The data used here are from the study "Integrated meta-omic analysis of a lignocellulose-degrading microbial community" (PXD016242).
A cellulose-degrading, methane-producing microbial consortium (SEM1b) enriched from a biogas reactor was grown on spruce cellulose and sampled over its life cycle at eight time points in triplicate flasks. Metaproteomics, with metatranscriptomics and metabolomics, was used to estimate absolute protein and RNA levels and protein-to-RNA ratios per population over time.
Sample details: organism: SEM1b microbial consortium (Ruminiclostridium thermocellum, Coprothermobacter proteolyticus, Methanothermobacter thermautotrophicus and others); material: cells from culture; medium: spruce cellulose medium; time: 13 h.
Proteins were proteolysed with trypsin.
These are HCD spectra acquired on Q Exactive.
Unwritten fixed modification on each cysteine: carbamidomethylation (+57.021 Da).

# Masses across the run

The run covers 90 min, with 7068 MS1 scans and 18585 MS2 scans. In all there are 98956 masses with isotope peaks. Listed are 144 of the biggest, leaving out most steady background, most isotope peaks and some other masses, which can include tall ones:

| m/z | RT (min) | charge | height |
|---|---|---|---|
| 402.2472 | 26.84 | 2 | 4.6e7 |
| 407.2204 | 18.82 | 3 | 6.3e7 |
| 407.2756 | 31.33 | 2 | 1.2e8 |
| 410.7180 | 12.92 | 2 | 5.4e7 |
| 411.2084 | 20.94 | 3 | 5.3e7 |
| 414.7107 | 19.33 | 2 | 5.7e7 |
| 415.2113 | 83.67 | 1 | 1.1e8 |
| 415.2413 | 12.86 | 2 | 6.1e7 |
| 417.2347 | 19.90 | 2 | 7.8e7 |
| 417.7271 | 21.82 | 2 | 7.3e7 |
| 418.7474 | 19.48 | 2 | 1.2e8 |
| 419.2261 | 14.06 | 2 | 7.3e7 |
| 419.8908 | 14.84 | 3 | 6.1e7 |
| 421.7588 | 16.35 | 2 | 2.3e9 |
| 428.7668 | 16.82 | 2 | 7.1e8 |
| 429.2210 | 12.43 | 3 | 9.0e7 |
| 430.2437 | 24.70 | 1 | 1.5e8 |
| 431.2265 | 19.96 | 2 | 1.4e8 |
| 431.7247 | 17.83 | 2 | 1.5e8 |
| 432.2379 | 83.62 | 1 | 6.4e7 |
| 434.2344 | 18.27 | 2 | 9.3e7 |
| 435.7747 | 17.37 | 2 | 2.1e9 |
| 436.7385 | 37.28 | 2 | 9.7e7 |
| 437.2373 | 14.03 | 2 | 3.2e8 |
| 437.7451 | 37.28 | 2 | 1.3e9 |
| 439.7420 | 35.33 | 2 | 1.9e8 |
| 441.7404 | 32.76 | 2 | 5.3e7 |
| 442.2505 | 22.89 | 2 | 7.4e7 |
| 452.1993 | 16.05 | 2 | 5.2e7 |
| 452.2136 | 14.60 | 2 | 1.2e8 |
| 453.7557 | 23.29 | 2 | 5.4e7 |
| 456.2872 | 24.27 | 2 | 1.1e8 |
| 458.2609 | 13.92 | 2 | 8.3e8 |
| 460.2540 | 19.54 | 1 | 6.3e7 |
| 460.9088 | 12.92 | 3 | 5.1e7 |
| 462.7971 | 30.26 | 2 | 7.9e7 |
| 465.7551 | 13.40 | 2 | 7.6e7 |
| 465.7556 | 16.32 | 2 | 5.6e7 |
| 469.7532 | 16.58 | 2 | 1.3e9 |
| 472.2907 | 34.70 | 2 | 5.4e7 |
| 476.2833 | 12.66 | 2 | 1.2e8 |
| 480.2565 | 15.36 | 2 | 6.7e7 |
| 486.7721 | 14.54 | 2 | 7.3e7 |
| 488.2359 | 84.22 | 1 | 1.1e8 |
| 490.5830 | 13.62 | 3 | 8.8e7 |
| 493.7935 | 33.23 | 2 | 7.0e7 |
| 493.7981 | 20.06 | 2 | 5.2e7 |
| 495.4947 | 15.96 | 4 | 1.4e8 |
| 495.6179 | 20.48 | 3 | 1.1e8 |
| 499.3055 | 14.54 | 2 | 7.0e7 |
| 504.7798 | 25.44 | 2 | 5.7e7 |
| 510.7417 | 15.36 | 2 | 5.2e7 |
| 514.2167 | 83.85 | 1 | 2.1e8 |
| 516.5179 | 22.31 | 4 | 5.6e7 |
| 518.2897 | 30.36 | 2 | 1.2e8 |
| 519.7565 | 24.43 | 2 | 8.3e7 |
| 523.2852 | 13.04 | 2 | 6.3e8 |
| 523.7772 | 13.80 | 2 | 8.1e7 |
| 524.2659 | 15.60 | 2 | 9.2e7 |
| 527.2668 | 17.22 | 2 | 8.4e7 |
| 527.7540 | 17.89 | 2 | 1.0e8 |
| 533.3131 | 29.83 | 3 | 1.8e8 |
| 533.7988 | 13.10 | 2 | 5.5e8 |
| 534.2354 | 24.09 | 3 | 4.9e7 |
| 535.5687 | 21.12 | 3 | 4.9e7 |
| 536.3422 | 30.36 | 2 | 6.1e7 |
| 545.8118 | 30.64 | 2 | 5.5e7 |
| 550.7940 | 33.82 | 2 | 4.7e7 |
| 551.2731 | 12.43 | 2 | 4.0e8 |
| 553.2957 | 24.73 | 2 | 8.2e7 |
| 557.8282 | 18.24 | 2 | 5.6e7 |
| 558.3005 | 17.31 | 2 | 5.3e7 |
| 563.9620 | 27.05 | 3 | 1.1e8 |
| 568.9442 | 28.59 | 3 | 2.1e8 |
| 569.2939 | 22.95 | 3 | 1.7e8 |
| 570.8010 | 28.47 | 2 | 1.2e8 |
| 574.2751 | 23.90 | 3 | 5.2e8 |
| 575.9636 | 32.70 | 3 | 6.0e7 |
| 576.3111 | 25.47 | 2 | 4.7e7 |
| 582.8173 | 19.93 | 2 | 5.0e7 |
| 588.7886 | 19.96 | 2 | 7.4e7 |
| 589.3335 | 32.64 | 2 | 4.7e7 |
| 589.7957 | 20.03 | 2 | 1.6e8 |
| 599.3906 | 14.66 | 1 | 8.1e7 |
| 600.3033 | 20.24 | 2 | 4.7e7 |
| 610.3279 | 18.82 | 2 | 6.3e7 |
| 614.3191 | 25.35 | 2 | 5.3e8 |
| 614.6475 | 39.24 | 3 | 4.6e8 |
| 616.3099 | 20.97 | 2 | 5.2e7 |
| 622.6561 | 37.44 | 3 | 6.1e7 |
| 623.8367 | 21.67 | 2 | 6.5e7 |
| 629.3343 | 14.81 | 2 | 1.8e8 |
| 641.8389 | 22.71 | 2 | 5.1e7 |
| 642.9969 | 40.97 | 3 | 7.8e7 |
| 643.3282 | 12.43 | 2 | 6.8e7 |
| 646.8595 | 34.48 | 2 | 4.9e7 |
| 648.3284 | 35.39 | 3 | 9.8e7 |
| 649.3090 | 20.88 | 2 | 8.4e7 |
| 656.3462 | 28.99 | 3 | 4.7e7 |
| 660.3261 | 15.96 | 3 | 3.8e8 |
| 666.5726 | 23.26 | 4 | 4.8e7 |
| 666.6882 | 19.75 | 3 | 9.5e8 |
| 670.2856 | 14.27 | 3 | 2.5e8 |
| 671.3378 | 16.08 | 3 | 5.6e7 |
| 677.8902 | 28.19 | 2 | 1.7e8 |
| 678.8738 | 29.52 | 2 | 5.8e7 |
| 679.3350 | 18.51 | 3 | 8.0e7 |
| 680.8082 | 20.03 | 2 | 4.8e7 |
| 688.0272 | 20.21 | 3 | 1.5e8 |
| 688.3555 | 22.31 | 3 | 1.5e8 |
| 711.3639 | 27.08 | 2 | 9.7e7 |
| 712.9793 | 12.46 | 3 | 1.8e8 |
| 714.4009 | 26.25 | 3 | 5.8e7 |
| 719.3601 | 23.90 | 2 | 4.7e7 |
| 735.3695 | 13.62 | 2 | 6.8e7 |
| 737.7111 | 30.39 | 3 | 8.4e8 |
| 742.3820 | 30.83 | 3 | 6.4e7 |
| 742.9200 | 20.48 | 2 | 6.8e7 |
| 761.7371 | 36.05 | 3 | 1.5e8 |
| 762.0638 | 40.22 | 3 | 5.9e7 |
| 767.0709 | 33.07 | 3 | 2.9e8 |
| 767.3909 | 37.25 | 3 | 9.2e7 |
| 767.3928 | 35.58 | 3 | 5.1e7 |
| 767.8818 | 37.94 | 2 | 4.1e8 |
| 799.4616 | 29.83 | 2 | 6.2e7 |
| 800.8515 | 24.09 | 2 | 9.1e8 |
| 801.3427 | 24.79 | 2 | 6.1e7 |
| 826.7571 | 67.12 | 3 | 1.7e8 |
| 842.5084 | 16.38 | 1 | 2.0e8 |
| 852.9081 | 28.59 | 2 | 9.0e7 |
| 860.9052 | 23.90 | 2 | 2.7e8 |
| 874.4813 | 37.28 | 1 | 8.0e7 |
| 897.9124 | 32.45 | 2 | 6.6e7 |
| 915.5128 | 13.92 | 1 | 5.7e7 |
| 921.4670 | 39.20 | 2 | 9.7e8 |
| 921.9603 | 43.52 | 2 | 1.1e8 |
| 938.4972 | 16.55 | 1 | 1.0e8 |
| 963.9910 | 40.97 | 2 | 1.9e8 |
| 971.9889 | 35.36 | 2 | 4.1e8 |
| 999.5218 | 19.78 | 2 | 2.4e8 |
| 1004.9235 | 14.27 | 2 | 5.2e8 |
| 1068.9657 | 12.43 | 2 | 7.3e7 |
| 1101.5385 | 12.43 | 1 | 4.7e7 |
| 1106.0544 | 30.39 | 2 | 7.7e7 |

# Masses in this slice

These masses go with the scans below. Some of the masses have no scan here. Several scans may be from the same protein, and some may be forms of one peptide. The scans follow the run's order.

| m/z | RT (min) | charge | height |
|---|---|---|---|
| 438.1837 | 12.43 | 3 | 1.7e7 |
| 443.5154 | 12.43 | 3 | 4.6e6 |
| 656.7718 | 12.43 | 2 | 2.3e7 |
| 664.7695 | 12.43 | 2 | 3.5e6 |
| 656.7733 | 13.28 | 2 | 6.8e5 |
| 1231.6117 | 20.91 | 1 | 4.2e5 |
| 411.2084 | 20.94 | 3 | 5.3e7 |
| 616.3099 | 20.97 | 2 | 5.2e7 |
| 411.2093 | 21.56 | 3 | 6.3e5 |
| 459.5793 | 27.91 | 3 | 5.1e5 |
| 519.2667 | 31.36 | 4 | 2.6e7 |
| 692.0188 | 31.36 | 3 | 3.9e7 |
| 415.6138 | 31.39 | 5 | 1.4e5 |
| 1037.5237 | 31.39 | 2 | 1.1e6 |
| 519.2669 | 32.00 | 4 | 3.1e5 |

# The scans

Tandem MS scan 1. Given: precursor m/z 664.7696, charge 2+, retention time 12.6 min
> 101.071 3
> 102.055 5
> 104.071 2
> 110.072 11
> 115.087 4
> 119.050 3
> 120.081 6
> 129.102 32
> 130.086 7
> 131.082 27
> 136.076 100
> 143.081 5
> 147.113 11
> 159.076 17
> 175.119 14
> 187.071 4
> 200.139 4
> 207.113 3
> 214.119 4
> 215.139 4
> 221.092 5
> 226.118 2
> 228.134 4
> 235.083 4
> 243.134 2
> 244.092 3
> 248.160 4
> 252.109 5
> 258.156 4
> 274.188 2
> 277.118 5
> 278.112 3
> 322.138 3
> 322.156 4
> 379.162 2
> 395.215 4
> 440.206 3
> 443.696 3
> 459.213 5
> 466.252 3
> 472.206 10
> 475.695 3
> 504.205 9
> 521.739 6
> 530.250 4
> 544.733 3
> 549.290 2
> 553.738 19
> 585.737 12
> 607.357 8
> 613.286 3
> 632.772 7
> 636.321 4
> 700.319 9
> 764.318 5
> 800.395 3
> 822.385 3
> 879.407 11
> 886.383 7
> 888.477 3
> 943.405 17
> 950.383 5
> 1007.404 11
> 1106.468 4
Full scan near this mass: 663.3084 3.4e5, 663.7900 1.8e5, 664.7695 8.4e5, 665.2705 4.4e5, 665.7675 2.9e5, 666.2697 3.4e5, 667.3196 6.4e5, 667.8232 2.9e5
Proposed peptide: SAYGGESM(+15.99)AHM(+15.99)R
Reliability: confident, 99%
Source protein: Rubrerythrin (Cthe_1771, A3DGB3, Acetivibrio thermocellus)
Assigned peaks:
136.08: immonium Y
131.08: a2
553.74: y10-64^2
943.41: y9-64
159.08: b2
175.12: y1
585.74: y10^2
110.07: immonium H
700.32: y6-64
886.38: y8-64
632.77: precursor-64^2
950.38: y8
221.09: internal YG
764.32: y6
102.06: immonium E
459.21: y3
395.22: y3-64
258.16: y2-64
530.25: y4
187.07: internal GE
322.16: y2
1106.47: y10-64
443.70: y8-64^2
278.11: internal YGG
466.25: y4-64
475.70: y8^2
613.29: y5-64
244.09: internal GGE
322.14: b3
379.16: b4

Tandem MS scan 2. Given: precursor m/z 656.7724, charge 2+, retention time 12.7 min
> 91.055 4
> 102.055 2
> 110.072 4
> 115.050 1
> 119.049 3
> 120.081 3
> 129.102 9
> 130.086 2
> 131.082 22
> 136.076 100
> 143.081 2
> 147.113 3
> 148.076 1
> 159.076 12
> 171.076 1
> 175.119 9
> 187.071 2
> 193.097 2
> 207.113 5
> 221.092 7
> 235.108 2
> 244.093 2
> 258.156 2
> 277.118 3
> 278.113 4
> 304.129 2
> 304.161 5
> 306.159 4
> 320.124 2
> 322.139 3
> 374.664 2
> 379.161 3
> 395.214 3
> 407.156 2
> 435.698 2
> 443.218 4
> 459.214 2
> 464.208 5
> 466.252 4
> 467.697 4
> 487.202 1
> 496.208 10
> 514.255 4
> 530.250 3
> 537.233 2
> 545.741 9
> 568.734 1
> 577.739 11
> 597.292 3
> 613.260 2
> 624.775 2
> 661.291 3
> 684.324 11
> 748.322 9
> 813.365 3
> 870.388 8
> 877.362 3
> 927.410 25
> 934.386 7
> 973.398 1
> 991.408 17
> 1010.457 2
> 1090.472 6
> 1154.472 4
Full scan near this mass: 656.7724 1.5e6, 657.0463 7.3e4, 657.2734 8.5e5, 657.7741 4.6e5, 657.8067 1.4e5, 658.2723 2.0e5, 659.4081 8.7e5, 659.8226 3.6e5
Against scan 1, this peptide measures about 15.99 Da lighter. Shared peaks include scan 1's b2, b3, b4 and y1. Shifted by that mass: scan 1's y2 to 306.16, y3 to 443.22, y4 to 514.26, y6 to 748.32, y8 to 934.39.
Proposed peptide: SAYGGESM(+15.99)AHMR
Reliability: confident, 98%
Source protein: Rubrerythrin (Cthe_1771, A3DGB3, Acetivibrio thermocellus)
Assigned peaks:
136.08: immonium Y
927.41: y9-64
131.08: a2
991.41: y9
159.08: b2
577.74: y10^2
684.32: y6-64
496.21: y9^2
175.12: y1
748.32: y6
545.74: y10-64^2
870.39: y8-64
221.09: internal YG
934.39: y8
1090.47: y10-64
207.11: internal AY-28
464.21: y9-64^2
306.16: y2
443.22: y3
467.70: y8^2
110.07: immonium H
514.26: y4
1154.47: y10
278.11: internal YGG
379.16: b4
813.37: y7-64
597.29: y5-64
661.29: y5
322.14: b3
877.36: y7
244.09: internal GGE
187.07: internal GE
374.66: y6^2
193.10: internal YG-28
102.06: immonium E
624.78: precursor-64^2
435.70: y8-64^2
613.26: y11^2
407.16: internal YGGE
304.13: b3-18
235.11: internal AY
115.05: internal GG
568.73: y10-18^2
973.40: y9-18
487.20: y9-18^2

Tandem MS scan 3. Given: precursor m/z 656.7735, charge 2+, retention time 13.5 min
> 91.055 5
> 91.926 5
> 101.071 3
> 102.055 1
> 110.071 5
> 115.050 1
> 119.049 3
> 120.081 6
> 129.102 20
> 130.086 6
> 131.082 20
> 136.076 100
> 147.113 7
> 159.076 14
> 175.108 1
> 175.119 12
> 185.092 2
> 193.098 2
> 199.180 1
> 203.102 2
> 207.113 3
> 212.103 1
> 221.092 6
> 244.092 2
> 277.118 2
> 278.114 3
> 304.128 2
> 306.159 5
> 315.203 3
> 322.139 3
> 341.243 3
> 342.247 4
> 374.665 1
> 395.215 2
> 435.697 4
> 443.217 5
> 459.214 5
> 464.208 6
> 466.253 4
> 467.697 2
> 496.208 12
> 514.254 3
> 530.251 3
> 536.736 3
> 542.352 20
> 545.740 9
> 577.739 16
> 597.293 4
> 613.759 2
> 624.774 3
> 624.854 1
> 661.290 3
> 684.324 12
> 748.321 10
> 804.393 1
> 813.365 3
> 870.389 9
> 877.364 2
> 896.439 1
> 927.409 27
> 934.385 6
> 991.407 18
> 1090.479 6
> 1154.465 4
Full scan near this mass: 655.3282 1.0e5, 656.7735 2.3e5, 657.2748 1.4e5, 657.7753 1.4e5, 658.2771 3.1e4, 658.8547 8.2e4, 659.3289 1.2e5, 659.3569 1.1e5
The same precursor as scan 2. The peaks in common include scan 2's y6^2, y7, y8, y8^2, y9, y9^2, y10 and y10^2.
Proposed peptide: SAYGGESM(+15.99)AHMR
Reliability: confident, 98%
Source protein: Rubrerythrin (Cthe_1771, A3DGB3, Acetivibrio thermocellus)
Assigned peaks:
136.08: immonium Y
927.41: y9-64
131.08: a2
991.41: y9
577.74: y10^2
159.08: b2
175.12: y1
496.21: y9^2
684.32: y6-64
748.32: y6
870.39: y8-64
545.74: y10-64^2
934.39: y8
464.21: y9-64^2
221.09: internal YG
1090.48: y10-64
443.22: y3
306.16: y2
110.07: immonium H
597.29: y5-64
1154.47: y10
435.70: y8-64^2
278.11: internal YGG
322.14: b3
514.25: y4
624.77: precursor-64^2
813.37: y7-64
661.29: y5
467.70: y8^2
193.10: internal YG-28
244.09: internal GGE
877.36: y7
304.13: b3-18
374.67: y6^2
115.05: internal GG
102.06: immonium E

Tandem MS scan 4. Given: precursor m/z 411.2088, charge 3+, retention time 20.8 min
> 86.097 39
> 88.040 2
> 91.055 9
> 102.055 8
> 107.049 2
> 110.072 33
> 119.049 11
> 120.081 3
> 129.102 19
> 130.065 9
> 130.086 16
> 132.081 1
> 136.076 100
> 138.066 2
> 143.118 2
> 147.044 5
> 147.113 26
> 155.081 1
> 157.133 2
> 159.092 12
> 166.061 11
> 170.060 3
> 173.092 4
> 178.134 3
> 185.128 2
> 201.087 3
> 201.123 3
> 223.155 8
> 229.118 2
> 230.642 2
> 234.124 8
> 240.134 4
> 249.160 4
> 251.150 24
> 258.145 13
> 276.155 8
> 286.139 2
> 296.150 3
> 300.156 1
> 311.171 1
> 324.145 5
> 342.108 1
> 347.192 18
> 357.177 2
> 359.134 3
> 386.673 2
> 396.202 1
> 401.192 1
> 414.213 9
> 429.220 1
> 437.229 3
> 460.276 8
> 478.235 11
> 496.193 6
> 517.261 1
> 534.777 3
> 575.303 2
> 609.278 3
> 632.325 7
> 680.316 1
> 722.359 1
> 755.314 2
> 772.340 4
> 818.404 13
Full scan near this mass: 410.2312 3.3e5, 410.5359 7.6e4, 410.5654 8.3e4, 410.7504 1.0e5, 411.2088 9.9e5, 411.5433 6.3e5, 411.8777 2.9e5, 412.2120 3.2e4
Proposed peptide: YLHWGDLAEK
Reliability: confident, 99%
Source protein: Rubrerythrin (Cthe_1771, A3DGB3, Acetivibrio thermocellus)
Assigned peaks:
136.08: immonium Y
86.10: immonium L/I
110.07: immonium H
147.11: y1
251.15: internal LH
129.10: y1-18
347.19: y3
130.09: y1-17
258.15: y2-18
818.40: y7
159.09: immonium W
478.24: y8^2
414.21: b3
102.06: immonium E
223.16: internal LH-28
276.16: y2
460.28: y4
632.33: y6
496.19: internal HWGD
324.15: internal HW
772.34: b6
249.16: a2
173.09: internal AE-28
437.23: internal LHW
534.78: y9^2
201.09: internal AE
296.15: internal HW-28
359.13: internal WGD
201.12: internal DL-28
185.13: internal LA
286.14: internal GDL
386.67: b6^2
575.30: y5
357.18: internal GDLA
88.04: immonium D
157.13: internal LA-28
230.64: y4^2
229.12: internal DL
401.19: y7-17^2
396.20: b3-18
300.16: internal DLA

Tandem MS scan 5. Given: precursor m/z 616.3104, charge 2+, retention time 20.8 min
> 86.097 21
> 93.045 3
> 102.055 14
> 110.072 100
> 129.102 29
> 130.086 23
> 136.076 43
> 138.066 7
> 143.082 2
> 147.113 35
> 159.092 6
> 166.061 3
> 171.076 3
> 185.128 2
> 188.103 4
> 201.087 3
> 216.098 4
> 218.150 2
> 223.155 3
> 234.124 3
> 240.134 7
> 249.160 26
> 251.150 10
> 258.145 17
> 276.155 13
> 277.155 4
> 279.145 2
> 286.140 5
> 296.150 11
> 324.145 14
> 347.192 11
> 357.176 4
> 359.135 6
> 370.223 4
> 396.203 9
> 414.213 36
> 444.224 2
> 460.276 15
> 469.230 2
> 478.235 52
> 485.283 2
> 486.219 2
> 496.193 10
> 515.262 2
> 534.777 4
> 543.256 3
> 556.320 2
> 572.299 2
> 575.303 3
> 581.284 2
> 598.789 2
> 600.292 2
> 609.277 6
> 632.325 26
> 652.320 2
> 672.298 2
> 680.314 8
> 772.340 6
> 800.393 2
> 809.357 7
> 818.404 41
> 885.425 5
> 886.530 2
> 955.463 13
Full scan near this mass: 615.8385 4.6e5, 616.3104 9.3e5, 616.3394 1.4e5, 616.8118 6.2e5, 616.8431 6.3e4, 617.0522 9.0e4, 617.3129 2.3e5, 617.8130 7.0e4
The same neutral mass as scan 4, at another charge and at about the same time. Shared peaks include that scan's y2, y3, y4, y5, y6, y7, y8^2 and y9^2.
Proposed peptide: YLHWGDLAEK
Reliability: confident, 99%
Source protein: Rubrerythrin (Cthe_1771, A3DGB3, Acetivibrio thermocellus)
Assigned peaks:
110.07: immonium H
478.24: y8^2
136.08: immonium Y
818.40: y7
414.21: b3
147.11: y1
129.10: y1-18
632.33: y6
249.16: a2
130.09: y1-17
86.10: immonium L/I
258.15: y2-18
460.28: y4
324.15: internal HW
102.06: immonium E
955.46: y8
276.16: y2
296.15: internal HW-28
347.19: y3
251.15: internal LH
496.19: internal HWGD
396.20: b3-18
772.34: b6
359.14: internal WGD
159.09: immonium W
885.43: b7
286.14: internal GDL
534.78: y9^2
357.18: internal GDLA
277.16: b2
201.09: internal AE
543.26: b9^2
223.16: internal LH-28
575.30: y5
185.13: internal LA
572.30: a4
600.29: b4
469.23: y8-18^2
800.39: y7-18

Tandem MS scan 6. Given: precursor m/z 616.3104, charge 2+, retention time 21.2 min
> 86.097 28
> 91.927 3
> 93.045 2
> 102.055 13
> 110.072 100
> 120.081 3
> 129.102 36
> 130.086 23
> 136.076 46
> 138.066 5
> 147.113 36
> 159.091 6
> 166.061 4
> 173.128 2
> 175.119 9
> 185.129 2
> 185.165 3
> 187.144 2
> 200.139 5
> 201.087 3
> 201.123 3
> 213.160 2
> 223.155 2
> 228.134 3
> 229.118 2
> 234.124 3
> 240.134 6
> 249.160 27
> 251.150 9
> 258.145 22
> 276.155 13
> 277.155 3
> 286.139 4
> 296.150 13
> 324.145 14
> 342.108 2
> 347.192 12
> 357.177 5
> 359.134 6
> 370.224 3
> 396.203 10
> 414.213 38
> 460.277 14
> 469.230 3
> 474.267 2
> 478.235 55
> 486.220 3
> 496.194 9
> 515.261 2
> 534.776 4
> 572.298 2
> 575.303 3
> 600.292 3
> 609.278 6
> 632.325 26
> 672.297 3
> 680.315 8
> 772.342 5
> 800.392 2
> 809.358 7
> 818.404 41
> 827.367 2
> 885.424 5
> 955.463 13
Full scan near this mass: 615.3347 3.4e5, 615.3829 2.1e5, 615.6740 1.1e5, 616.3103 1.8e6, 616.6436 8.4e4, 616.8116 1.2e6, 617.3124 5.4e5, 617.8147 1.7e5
Same precursor as scan 5 and at about the same time. Shared peaks include scan 5's y3, y4, y5, y6, y7, y8, y8^2 and y9^2.
Proposed peptide: YLHWGDLAEK
Reliability: confident, 99%
Source protein: Rubrerythrin (Cthe_1771, A3DGB3, Acetivibrio thermocellus)
Assigned peaks:
110.07: immonium H
478.24: y8^2
136.08: immonium Y
818.40: y7
414.21: b3
147.11: y1
129.10: y1-18
86.10: immonium L/I
249.16: a2
632.33: y6
130.09: y1-17
258.15: y2-18
460.28: y4
324.15: internal HW
955.46: y8
296.15: internal HW-28
102.06: immonium E
276.16: y2
347.19: y3
396.20: b3-18
251.15: internal LH
496.19: internal HWGD
359.13: internal WGD
159.09: immonium W
885.42: b7
772.34: b6
357.18: internal GDLA
534.78: y9^2
286.14: internal GDL
469.23: y8-18^2
600.29: b4
201.12: internal DL-28
575.30: y5
201.09: internal AE
277.16: b2
223.16: internal LH-28
185.13: internal LA
229.12: internal DL
572.30: a4
800.39: y7-18

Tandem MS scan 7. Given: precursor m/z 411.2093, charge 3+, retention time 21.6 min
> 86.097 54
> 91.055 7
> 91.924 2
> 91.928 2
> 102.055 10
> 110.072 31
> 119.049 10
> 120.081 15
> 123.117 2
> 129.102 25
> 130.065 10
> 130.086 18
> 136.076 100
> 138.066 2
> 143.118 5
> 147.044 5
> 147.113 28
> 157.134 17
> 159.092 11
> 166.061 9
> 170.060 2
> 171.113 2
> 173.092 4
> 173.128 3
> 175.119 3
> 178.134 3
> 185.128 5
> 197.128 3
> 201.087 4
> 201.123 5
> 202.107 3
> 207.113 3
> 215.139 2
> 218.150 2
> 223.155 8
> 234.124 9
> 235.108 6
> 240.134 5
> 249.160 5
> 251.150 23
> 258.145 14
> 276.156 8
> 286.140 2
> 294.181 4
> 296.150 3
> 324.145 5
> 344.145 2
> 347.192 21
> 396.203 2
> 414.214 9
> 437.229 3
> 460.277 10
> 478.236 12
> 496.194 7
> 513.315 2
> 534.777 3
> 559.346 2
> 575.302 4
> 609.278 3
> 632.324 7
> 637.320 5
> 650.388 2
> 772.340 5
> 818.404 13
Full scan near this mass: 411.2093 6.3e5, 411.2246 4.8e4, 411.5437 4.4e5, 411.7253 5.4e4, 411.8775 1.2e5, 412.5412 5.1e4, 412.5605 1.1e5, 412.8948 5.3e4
The same neutral mass as scan 5, at another charge. The peaks in common include that scan's y2, y3, y4, y5, y6, y7, y8^2 and y9^2.
Proposed peptide: YLHWGDLAEK
Reliability: confident, 99%
Source protein: Rubrerythrin (Cthe_1771, A3DGB3, Acetivibrio thermocellus)
Assigned peaks:
136.08: immonium Y
86.10: immonium L/I
110.07: immonium H
147.11: y1
129.10: y1-18
251.15: internal LH
347.19: y3
130.09: y1-17
157.13: internal LA-28
258.15: y2-18
818.40: y7
478.24: y8^2
159.09: immonium W
102.06: immonium E
460.28: y4
414.21: b3
276.16: y2
223.16: internal LH-28
632.32: y6
496.19: internal HWGD
185.13: internal LA
324.15: internal HW
772.34: b6
249.16: a2
201.09: internal AE
575.30: y5
173.09: internal AE-28
437.23: internal LHW
296.15: internal HW-28
534.78: y9^2
286.14: internal GDL
396.20: b3-18

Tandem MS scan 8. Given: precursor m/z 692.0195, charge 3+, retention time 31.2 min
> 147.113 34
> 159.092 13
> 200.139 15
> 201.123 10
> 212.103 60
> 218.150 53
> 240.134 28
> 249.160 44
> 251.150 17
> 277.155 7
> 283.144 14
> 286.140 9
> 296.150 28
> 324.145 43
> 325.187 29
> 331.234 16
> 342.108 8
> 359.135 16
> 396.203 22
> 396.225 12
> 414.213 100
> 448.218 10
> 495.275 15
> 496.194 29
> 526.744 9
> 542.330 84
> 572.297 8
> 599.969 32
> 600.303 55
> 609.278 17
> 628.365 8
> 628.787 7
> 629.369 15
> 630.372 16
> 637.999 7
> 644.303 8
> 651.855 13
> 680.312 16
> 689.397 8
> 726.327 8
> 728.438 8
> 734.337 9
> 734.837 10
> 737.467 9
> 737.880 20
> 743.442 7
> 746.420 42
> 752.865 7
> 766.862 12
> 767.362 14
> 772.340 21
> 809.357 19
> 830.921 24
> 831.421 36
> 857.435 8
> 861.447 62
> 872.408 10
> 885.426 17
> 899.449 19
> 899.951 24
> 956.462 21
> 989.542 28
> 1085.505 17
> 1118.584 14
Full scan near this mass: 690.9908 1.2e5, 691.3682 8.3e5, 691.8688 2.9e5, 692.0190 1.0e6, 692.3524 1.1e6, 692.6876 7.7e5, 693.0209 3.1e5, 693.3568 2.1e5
Relative to scan 5, this peptide measures about 842.43 Da heavier. Shared peaks include that scan's b2, b3, b6, b7 and y1. Shifted by that mass, divided by the ion's charge: that scan's y2 to 1118.58 (y10 here), y8^2 to 899.45 (y16^2 here).
Proposed peptide: YLHWGDLAEKDGFPNIAK
Reliability: confident, 99%
Source protein: Rubrerythrin (Cthe_1771, A3DGB3, Acetivibrio thermocellus)
Assigned peaks:
414.21: b3
542.33: y5
861.45: y8
212.10: internal PN
600.30: y16^3+i
218.15: y2
249.16: a2
324.15: internal HW
746.42: y7
831.42: y15^2+i
147.11: y1
599.97: y16^3
496.19: internal HWGD
325.19: internal PNI
989.54: y9
296.15: internal HW-28
830.92: y15^2
899.95: y16^2+i
396.20: b3-18
772.34: b6
956.46: b8
737.88: y14^2
899.45: y16^2
1085.51: b9
885.43: b7
251.15: internal LH
331.23: y3
359.14: internal WGD
200.14: y2-18
495.28: y9^2
767.36: b13^2+i
1118.58: y10
159.09: immonium W
651.86: y12^2
766.86: b13^2
396.23: internal PNIA
201.12: y2-17
872.41: b15^2
448.22: internal KDGF
286.14: internal GDL
689.40: y6
857.44: a7
277.16: b2

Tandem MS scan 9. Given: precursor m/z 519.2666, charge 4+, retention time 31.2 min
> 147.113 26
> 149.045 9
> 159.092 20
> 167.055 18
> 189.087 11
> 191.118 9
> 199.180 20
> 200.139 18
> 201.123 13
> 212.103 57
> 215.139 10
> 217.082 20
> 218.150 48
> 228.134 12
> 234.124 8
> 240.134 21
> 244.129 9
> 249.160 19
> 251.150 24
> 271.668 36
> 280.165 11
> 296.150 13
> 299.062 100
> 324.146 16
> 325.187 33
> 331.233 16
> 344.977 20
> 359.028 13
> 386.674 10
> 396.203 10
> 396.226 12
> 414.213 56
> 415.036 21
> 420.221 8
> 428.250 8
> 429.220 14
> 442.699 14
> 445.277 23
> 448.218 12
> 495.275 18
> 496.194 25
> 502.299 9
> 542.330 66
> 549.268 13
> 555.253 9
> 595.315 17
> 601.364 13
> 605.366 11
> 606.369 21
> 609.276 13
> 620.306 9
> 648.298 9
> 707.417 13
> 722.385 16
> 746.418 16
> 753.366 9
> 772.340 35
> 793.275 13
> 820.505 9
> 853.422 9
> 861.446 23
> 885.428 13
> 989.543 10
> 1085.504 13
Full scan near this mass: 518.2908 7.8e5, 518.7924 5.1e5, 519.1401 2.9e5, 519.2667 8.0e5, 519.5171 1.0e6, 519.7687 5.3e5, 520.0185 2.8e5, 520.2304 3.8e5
Same neutral mass as scan 8, at another charge and at about the same time. Shared peaks include that scan's y1, y2, y3, y5, y7, y8, y9 and y9^2.
Proposed peptide: YLHWGDLAEKDGFPNIAK
Reliability: confident, 99%
Source protein: Rubrerythrin (Cthe_1771, A3DGB3, Acetivibrio thermocellus)
Assigned peaks:
542.33: y5
212.10: internal PN
414.21: b3
218.15: y2
271.67: y5^2
772.34: b6
325.19: internal PNI
147.11: y1
496.19: internal HWGD
251.15: internal LH
445.28: y4
861.45: y8
159.09: immonium W
249.16: a2
200.14: y2-18
495.28: y9^2
595.32: y11^2
324.15: internal HW
331.23: y3
746.42: y7
201.12: y2-17
885.43: b7
1085.50: b9
296.15: internal HW-28
448.22: internal KDGF
396.23: internal PNIA
228.13: internal NI
386.67: b6^2
396.20: b3-18
989.54: y9
244.13: internal KD
428.25: y4-17

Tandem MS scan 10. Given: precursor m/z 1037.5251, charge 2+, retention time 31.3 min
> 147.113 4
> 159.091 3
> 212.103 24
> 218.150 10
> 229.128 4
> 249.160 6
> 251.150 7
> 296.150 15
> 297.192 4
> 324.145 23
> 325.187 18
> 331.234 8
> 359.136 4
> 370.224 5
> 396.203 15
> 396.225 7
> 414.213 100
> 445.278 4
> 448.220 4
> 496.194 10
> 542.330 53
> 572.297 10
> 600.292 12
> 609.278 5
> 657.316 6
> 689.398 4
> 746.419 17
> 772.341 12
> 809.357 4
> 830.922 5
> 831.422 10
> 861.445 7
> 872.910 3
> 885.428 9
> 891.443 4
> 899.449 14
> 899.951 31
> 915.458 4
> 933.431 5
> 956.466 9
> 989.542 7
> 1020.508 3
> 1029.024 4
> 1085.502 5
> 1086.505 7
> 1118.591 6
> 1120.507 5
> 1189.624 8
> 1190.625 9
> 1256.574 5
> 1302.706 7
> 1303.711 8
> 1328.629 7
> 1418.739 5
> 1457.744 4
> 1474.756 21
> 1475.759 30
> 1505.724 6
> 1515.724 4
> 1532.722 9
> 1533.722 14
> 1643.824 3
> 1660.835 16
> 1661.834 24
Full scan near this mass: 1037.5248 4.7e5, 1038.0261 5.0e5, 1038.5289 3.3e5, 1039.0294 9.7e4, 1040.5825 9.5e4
Same neutral mass as scan 8, in a different charge state and at about the same time. Shared peaks include that scan's y5, y6, y7, y8, y9, y10, y15^2 and y16^2.
Proposed peptide: YLHWGDLAEKDGFPNIAK
Reliability: confident, 99%
Source protein: Rubrerythrin (Cthe_1771, A3DGB3, Acetivibrio thermocellus)
Assigned peaks:
414.21: b3
542.33: y5
899.95: y16^2+i
1475.76: y14+i
212.10: internal PN
1661.83: y15+i
324.15: internal HW
1474.76: y14
325.19: internal PNI
746.42: y7
1660.84: y15
296.15: internal HW-28
396.20: b3-18
899.45: y16^2
1533.72: b13+i
600.29: b4
772.34: b6
218.15: y2
831.42: y15^2+i
572.30: a4
496.19: internal HWGD
956.47: b8
1532.72: b13
885.43: b7
1190.63: y11+i
1303.71: y12+i
331.23: y3
1189.62: y11
989.54: y9
396.23: internal PNIA
861.45: y8
251.15: internal LH
1328.63: b11
1302.71: y12
1086.51: b9+i
657.32: b5
1118.59: y10
249.16: a2
1085.50: b9
830.92: y15^2
448.22: internal KDGF
445.28: y4
147.11: y1
359.14: internal WGD
689.40: y6
159.09: immonium W

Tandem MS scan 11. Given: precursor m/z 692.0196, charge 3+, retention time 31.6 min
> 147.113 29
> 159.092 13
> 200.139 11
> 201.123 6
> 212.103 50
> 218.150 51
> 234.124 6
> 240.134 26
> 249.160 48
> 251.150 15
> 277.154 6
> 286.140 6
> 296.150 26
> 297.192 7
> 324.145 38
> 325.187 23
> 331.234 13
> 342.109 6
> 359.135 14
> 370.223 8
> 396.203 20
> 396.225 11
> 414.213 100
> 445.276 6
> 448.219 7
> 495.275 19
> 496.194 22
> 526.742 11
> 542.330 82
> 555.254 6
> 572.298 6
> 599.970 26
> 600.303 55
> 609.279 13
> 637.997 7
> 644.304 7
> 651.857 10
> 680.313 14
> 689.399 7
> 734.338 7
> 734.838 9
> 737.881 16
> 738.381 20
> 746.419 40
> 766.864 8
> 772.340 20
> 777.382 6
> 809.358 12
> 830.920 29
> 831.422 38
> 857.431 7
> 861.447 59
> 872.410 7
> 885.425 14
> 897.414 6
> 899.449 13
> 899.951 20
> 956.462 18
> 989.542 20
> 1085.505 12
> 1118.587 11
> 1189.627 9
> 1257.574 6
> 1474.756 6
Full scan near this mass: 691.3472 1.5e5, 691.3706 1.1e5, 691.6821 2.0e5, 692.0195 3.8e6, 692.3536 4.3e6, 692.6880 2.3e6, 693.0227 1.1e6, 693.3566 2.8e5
Same precursor as scan 8 and at about the same time. Recurring here: scan 8's y9, y9^2, y10, y12^2, y14^2, y15^2, y16^2 and y16^3.
Proposed peptide: YLHWGDLAEKDGFPNIAK
Reliability: confident, 99%
Source protein: Rubrerythrin (Cthe_1771, A3DGB3, Acetivibrio thermocellus)
Assigned peaks:
414.21: b3
542.33: y5
861.45: y8
218.15: y2
212.10: internal PN
249.16: a2
746.42: y7
831.42: y15^2+i
324.15: internal HW
830.92: y15^2
147.11: y1
296.15: internal HW-28
599.97: y16^3
325.19: internal PNI
496.19: internal HWGD
989.54: y9
899.95: y16^2+i
396.20: b3-18
738.38: y14^2+i
772.34: b6
495.28: y9^2
956.46: b8
737.88: y14^2
251.15: internal LH
885.43: b7
359.14: internal WGD
899.45: y16^2
331.23: y3
159.09: immonium W
1085.51: b9
396.23: internal PNIA
1118.59: y10
200.14: y2-18
651.86: y12^2
1189.63: y11
766.86: b13^2
689.40: y6
448.22: internal KDGF
872.41: b15^2
857.43: a7
201.12: y2-17
286.14: internal GDL
445.28: y4
1474.76: y14
277.15: b2

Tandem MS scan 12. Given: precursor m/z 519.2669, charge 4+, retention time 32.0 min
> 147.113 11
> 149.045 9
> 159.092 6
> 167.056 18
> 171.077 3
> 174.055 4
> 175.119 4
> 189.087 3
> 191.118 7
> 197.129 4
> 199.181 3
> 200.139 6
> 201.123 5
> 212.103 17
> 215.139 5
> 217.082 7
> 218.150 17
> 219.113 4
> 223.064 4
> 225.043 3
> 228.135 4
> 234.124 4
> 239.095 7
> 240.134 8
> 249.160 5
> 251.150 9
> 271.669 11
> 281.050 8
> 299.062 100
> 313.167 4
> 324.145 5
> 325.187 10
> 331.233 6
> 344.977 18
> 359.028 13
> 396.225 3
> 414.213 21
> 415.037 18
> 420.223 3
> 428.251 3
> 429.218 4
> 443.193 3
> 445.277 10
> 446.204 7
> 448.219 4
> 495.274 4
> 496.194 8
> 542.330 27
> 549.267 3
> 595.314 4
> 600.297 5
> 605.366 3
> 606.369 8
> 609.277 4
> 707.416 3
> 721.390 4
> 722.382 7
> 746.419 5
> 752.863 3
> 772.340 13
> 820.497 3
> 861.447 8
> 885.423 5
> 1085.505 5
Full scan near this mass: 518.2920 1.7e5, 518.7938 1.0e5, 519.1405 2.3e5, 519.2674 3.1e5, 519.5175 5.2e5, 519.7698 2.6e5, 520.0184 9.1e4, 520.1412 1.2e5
Same precursor as scan 9. The peaks in common include that scan's y3, y4, y5, y5^2, y7, y8, y9^2 and y11^2.
Proposed peptide: YLHWGDLAEKDGFPNIAK
Reliability: confident, 99%
Source protein: Rubrerythrin (Cthe_1771, A3DGB3, Acetivibrio thermocellus)
Assigned peaks:
542.33: y5
414.21: b3
218.15: y2
772.34: b6
147.11: y1
271.67: y5^2
325.19: internal PNI
445.28: y4
861.45: y8
496.19: internal HWGD
331.23: y3
200.14: y2-18
159.09: immonium W
249.16: a2
1085.51: b9
201.12: y2-17
600.30: b4
746.42: y7
885.42: b7
448.22: internal KDGF
595.31: y11^2
495.27: y9^2
428.25: y4-17
396.23: internal PNIA

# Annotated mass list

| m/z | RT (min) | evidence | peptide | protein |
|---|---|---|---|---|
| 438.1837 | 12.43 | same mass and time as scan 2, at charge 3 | SAYGGESM(+15.99)AHMR | Rubrerythrin (A3DGB3) |
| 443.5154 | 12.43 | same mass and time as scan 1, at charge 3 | SAYGGESM(+15.99)AHM(+15.99)R | Rubrerythrin (A3DGB3) |
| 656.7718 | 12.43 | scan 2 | SAYGGESM(+15.99)AHMR | Rubrerythrin (A3DGB3) |
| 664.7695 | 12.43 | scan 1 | SAYGGESM(+15.99)AHM(+15.99)R | Rubrerythrin (A3DGB3) |
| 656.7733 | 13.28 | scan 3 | SAYGGESM(+15.99)AHMR | Rubrerythrin (A3DGB3) |
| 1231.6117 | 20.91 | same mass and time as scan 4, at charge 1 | YLHWGDLAEK | Rubrerythrin (A3DGB3) |
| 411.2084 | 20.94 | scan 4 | YLHWGDLAEK | Rubrerythrin (A3DGB3) |
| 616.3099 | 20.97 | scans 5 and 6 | YLHWGDLAEK | Rubrerythrin (A3DGB3) |
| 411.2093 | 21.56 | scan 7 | YLHWGDLAEK | Rubrerythrin (A3DGB3) |
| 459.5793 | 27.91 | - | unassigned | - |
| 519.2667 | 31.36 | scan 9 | YLHWGDLAEKDGFPNIAK | Rubrerythrin (A3DGB3) |
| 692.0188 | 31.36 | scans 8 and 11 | YLHWGDLAEKDGFPNIAK | Rubrerythrin (A3DGB3) |
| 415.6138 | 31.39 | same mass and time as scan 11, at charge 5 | YLHWGDLAEKDGFPNIAK | Rubrerythrin (A3DGB3) |
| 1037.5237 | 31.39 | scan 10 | YLHWGDLAEKDGFPNIAK | Rubrerythrin (A3DGB3) |
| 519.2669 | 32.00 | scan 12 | YLHWGDLAEKDGFPNIAK | Rubrerythrin (A3DGB3) |

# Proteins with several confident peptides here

- Scans 1, 2, 3, 4, 5, 6, 7, 8, 9, 10, 11 and 12: 3 peptides of Rubrerythrin (Cthe_1771, A3DGB3, Acetivibrio thermocellus). These scans cover residues 14-43 of its 184 residues.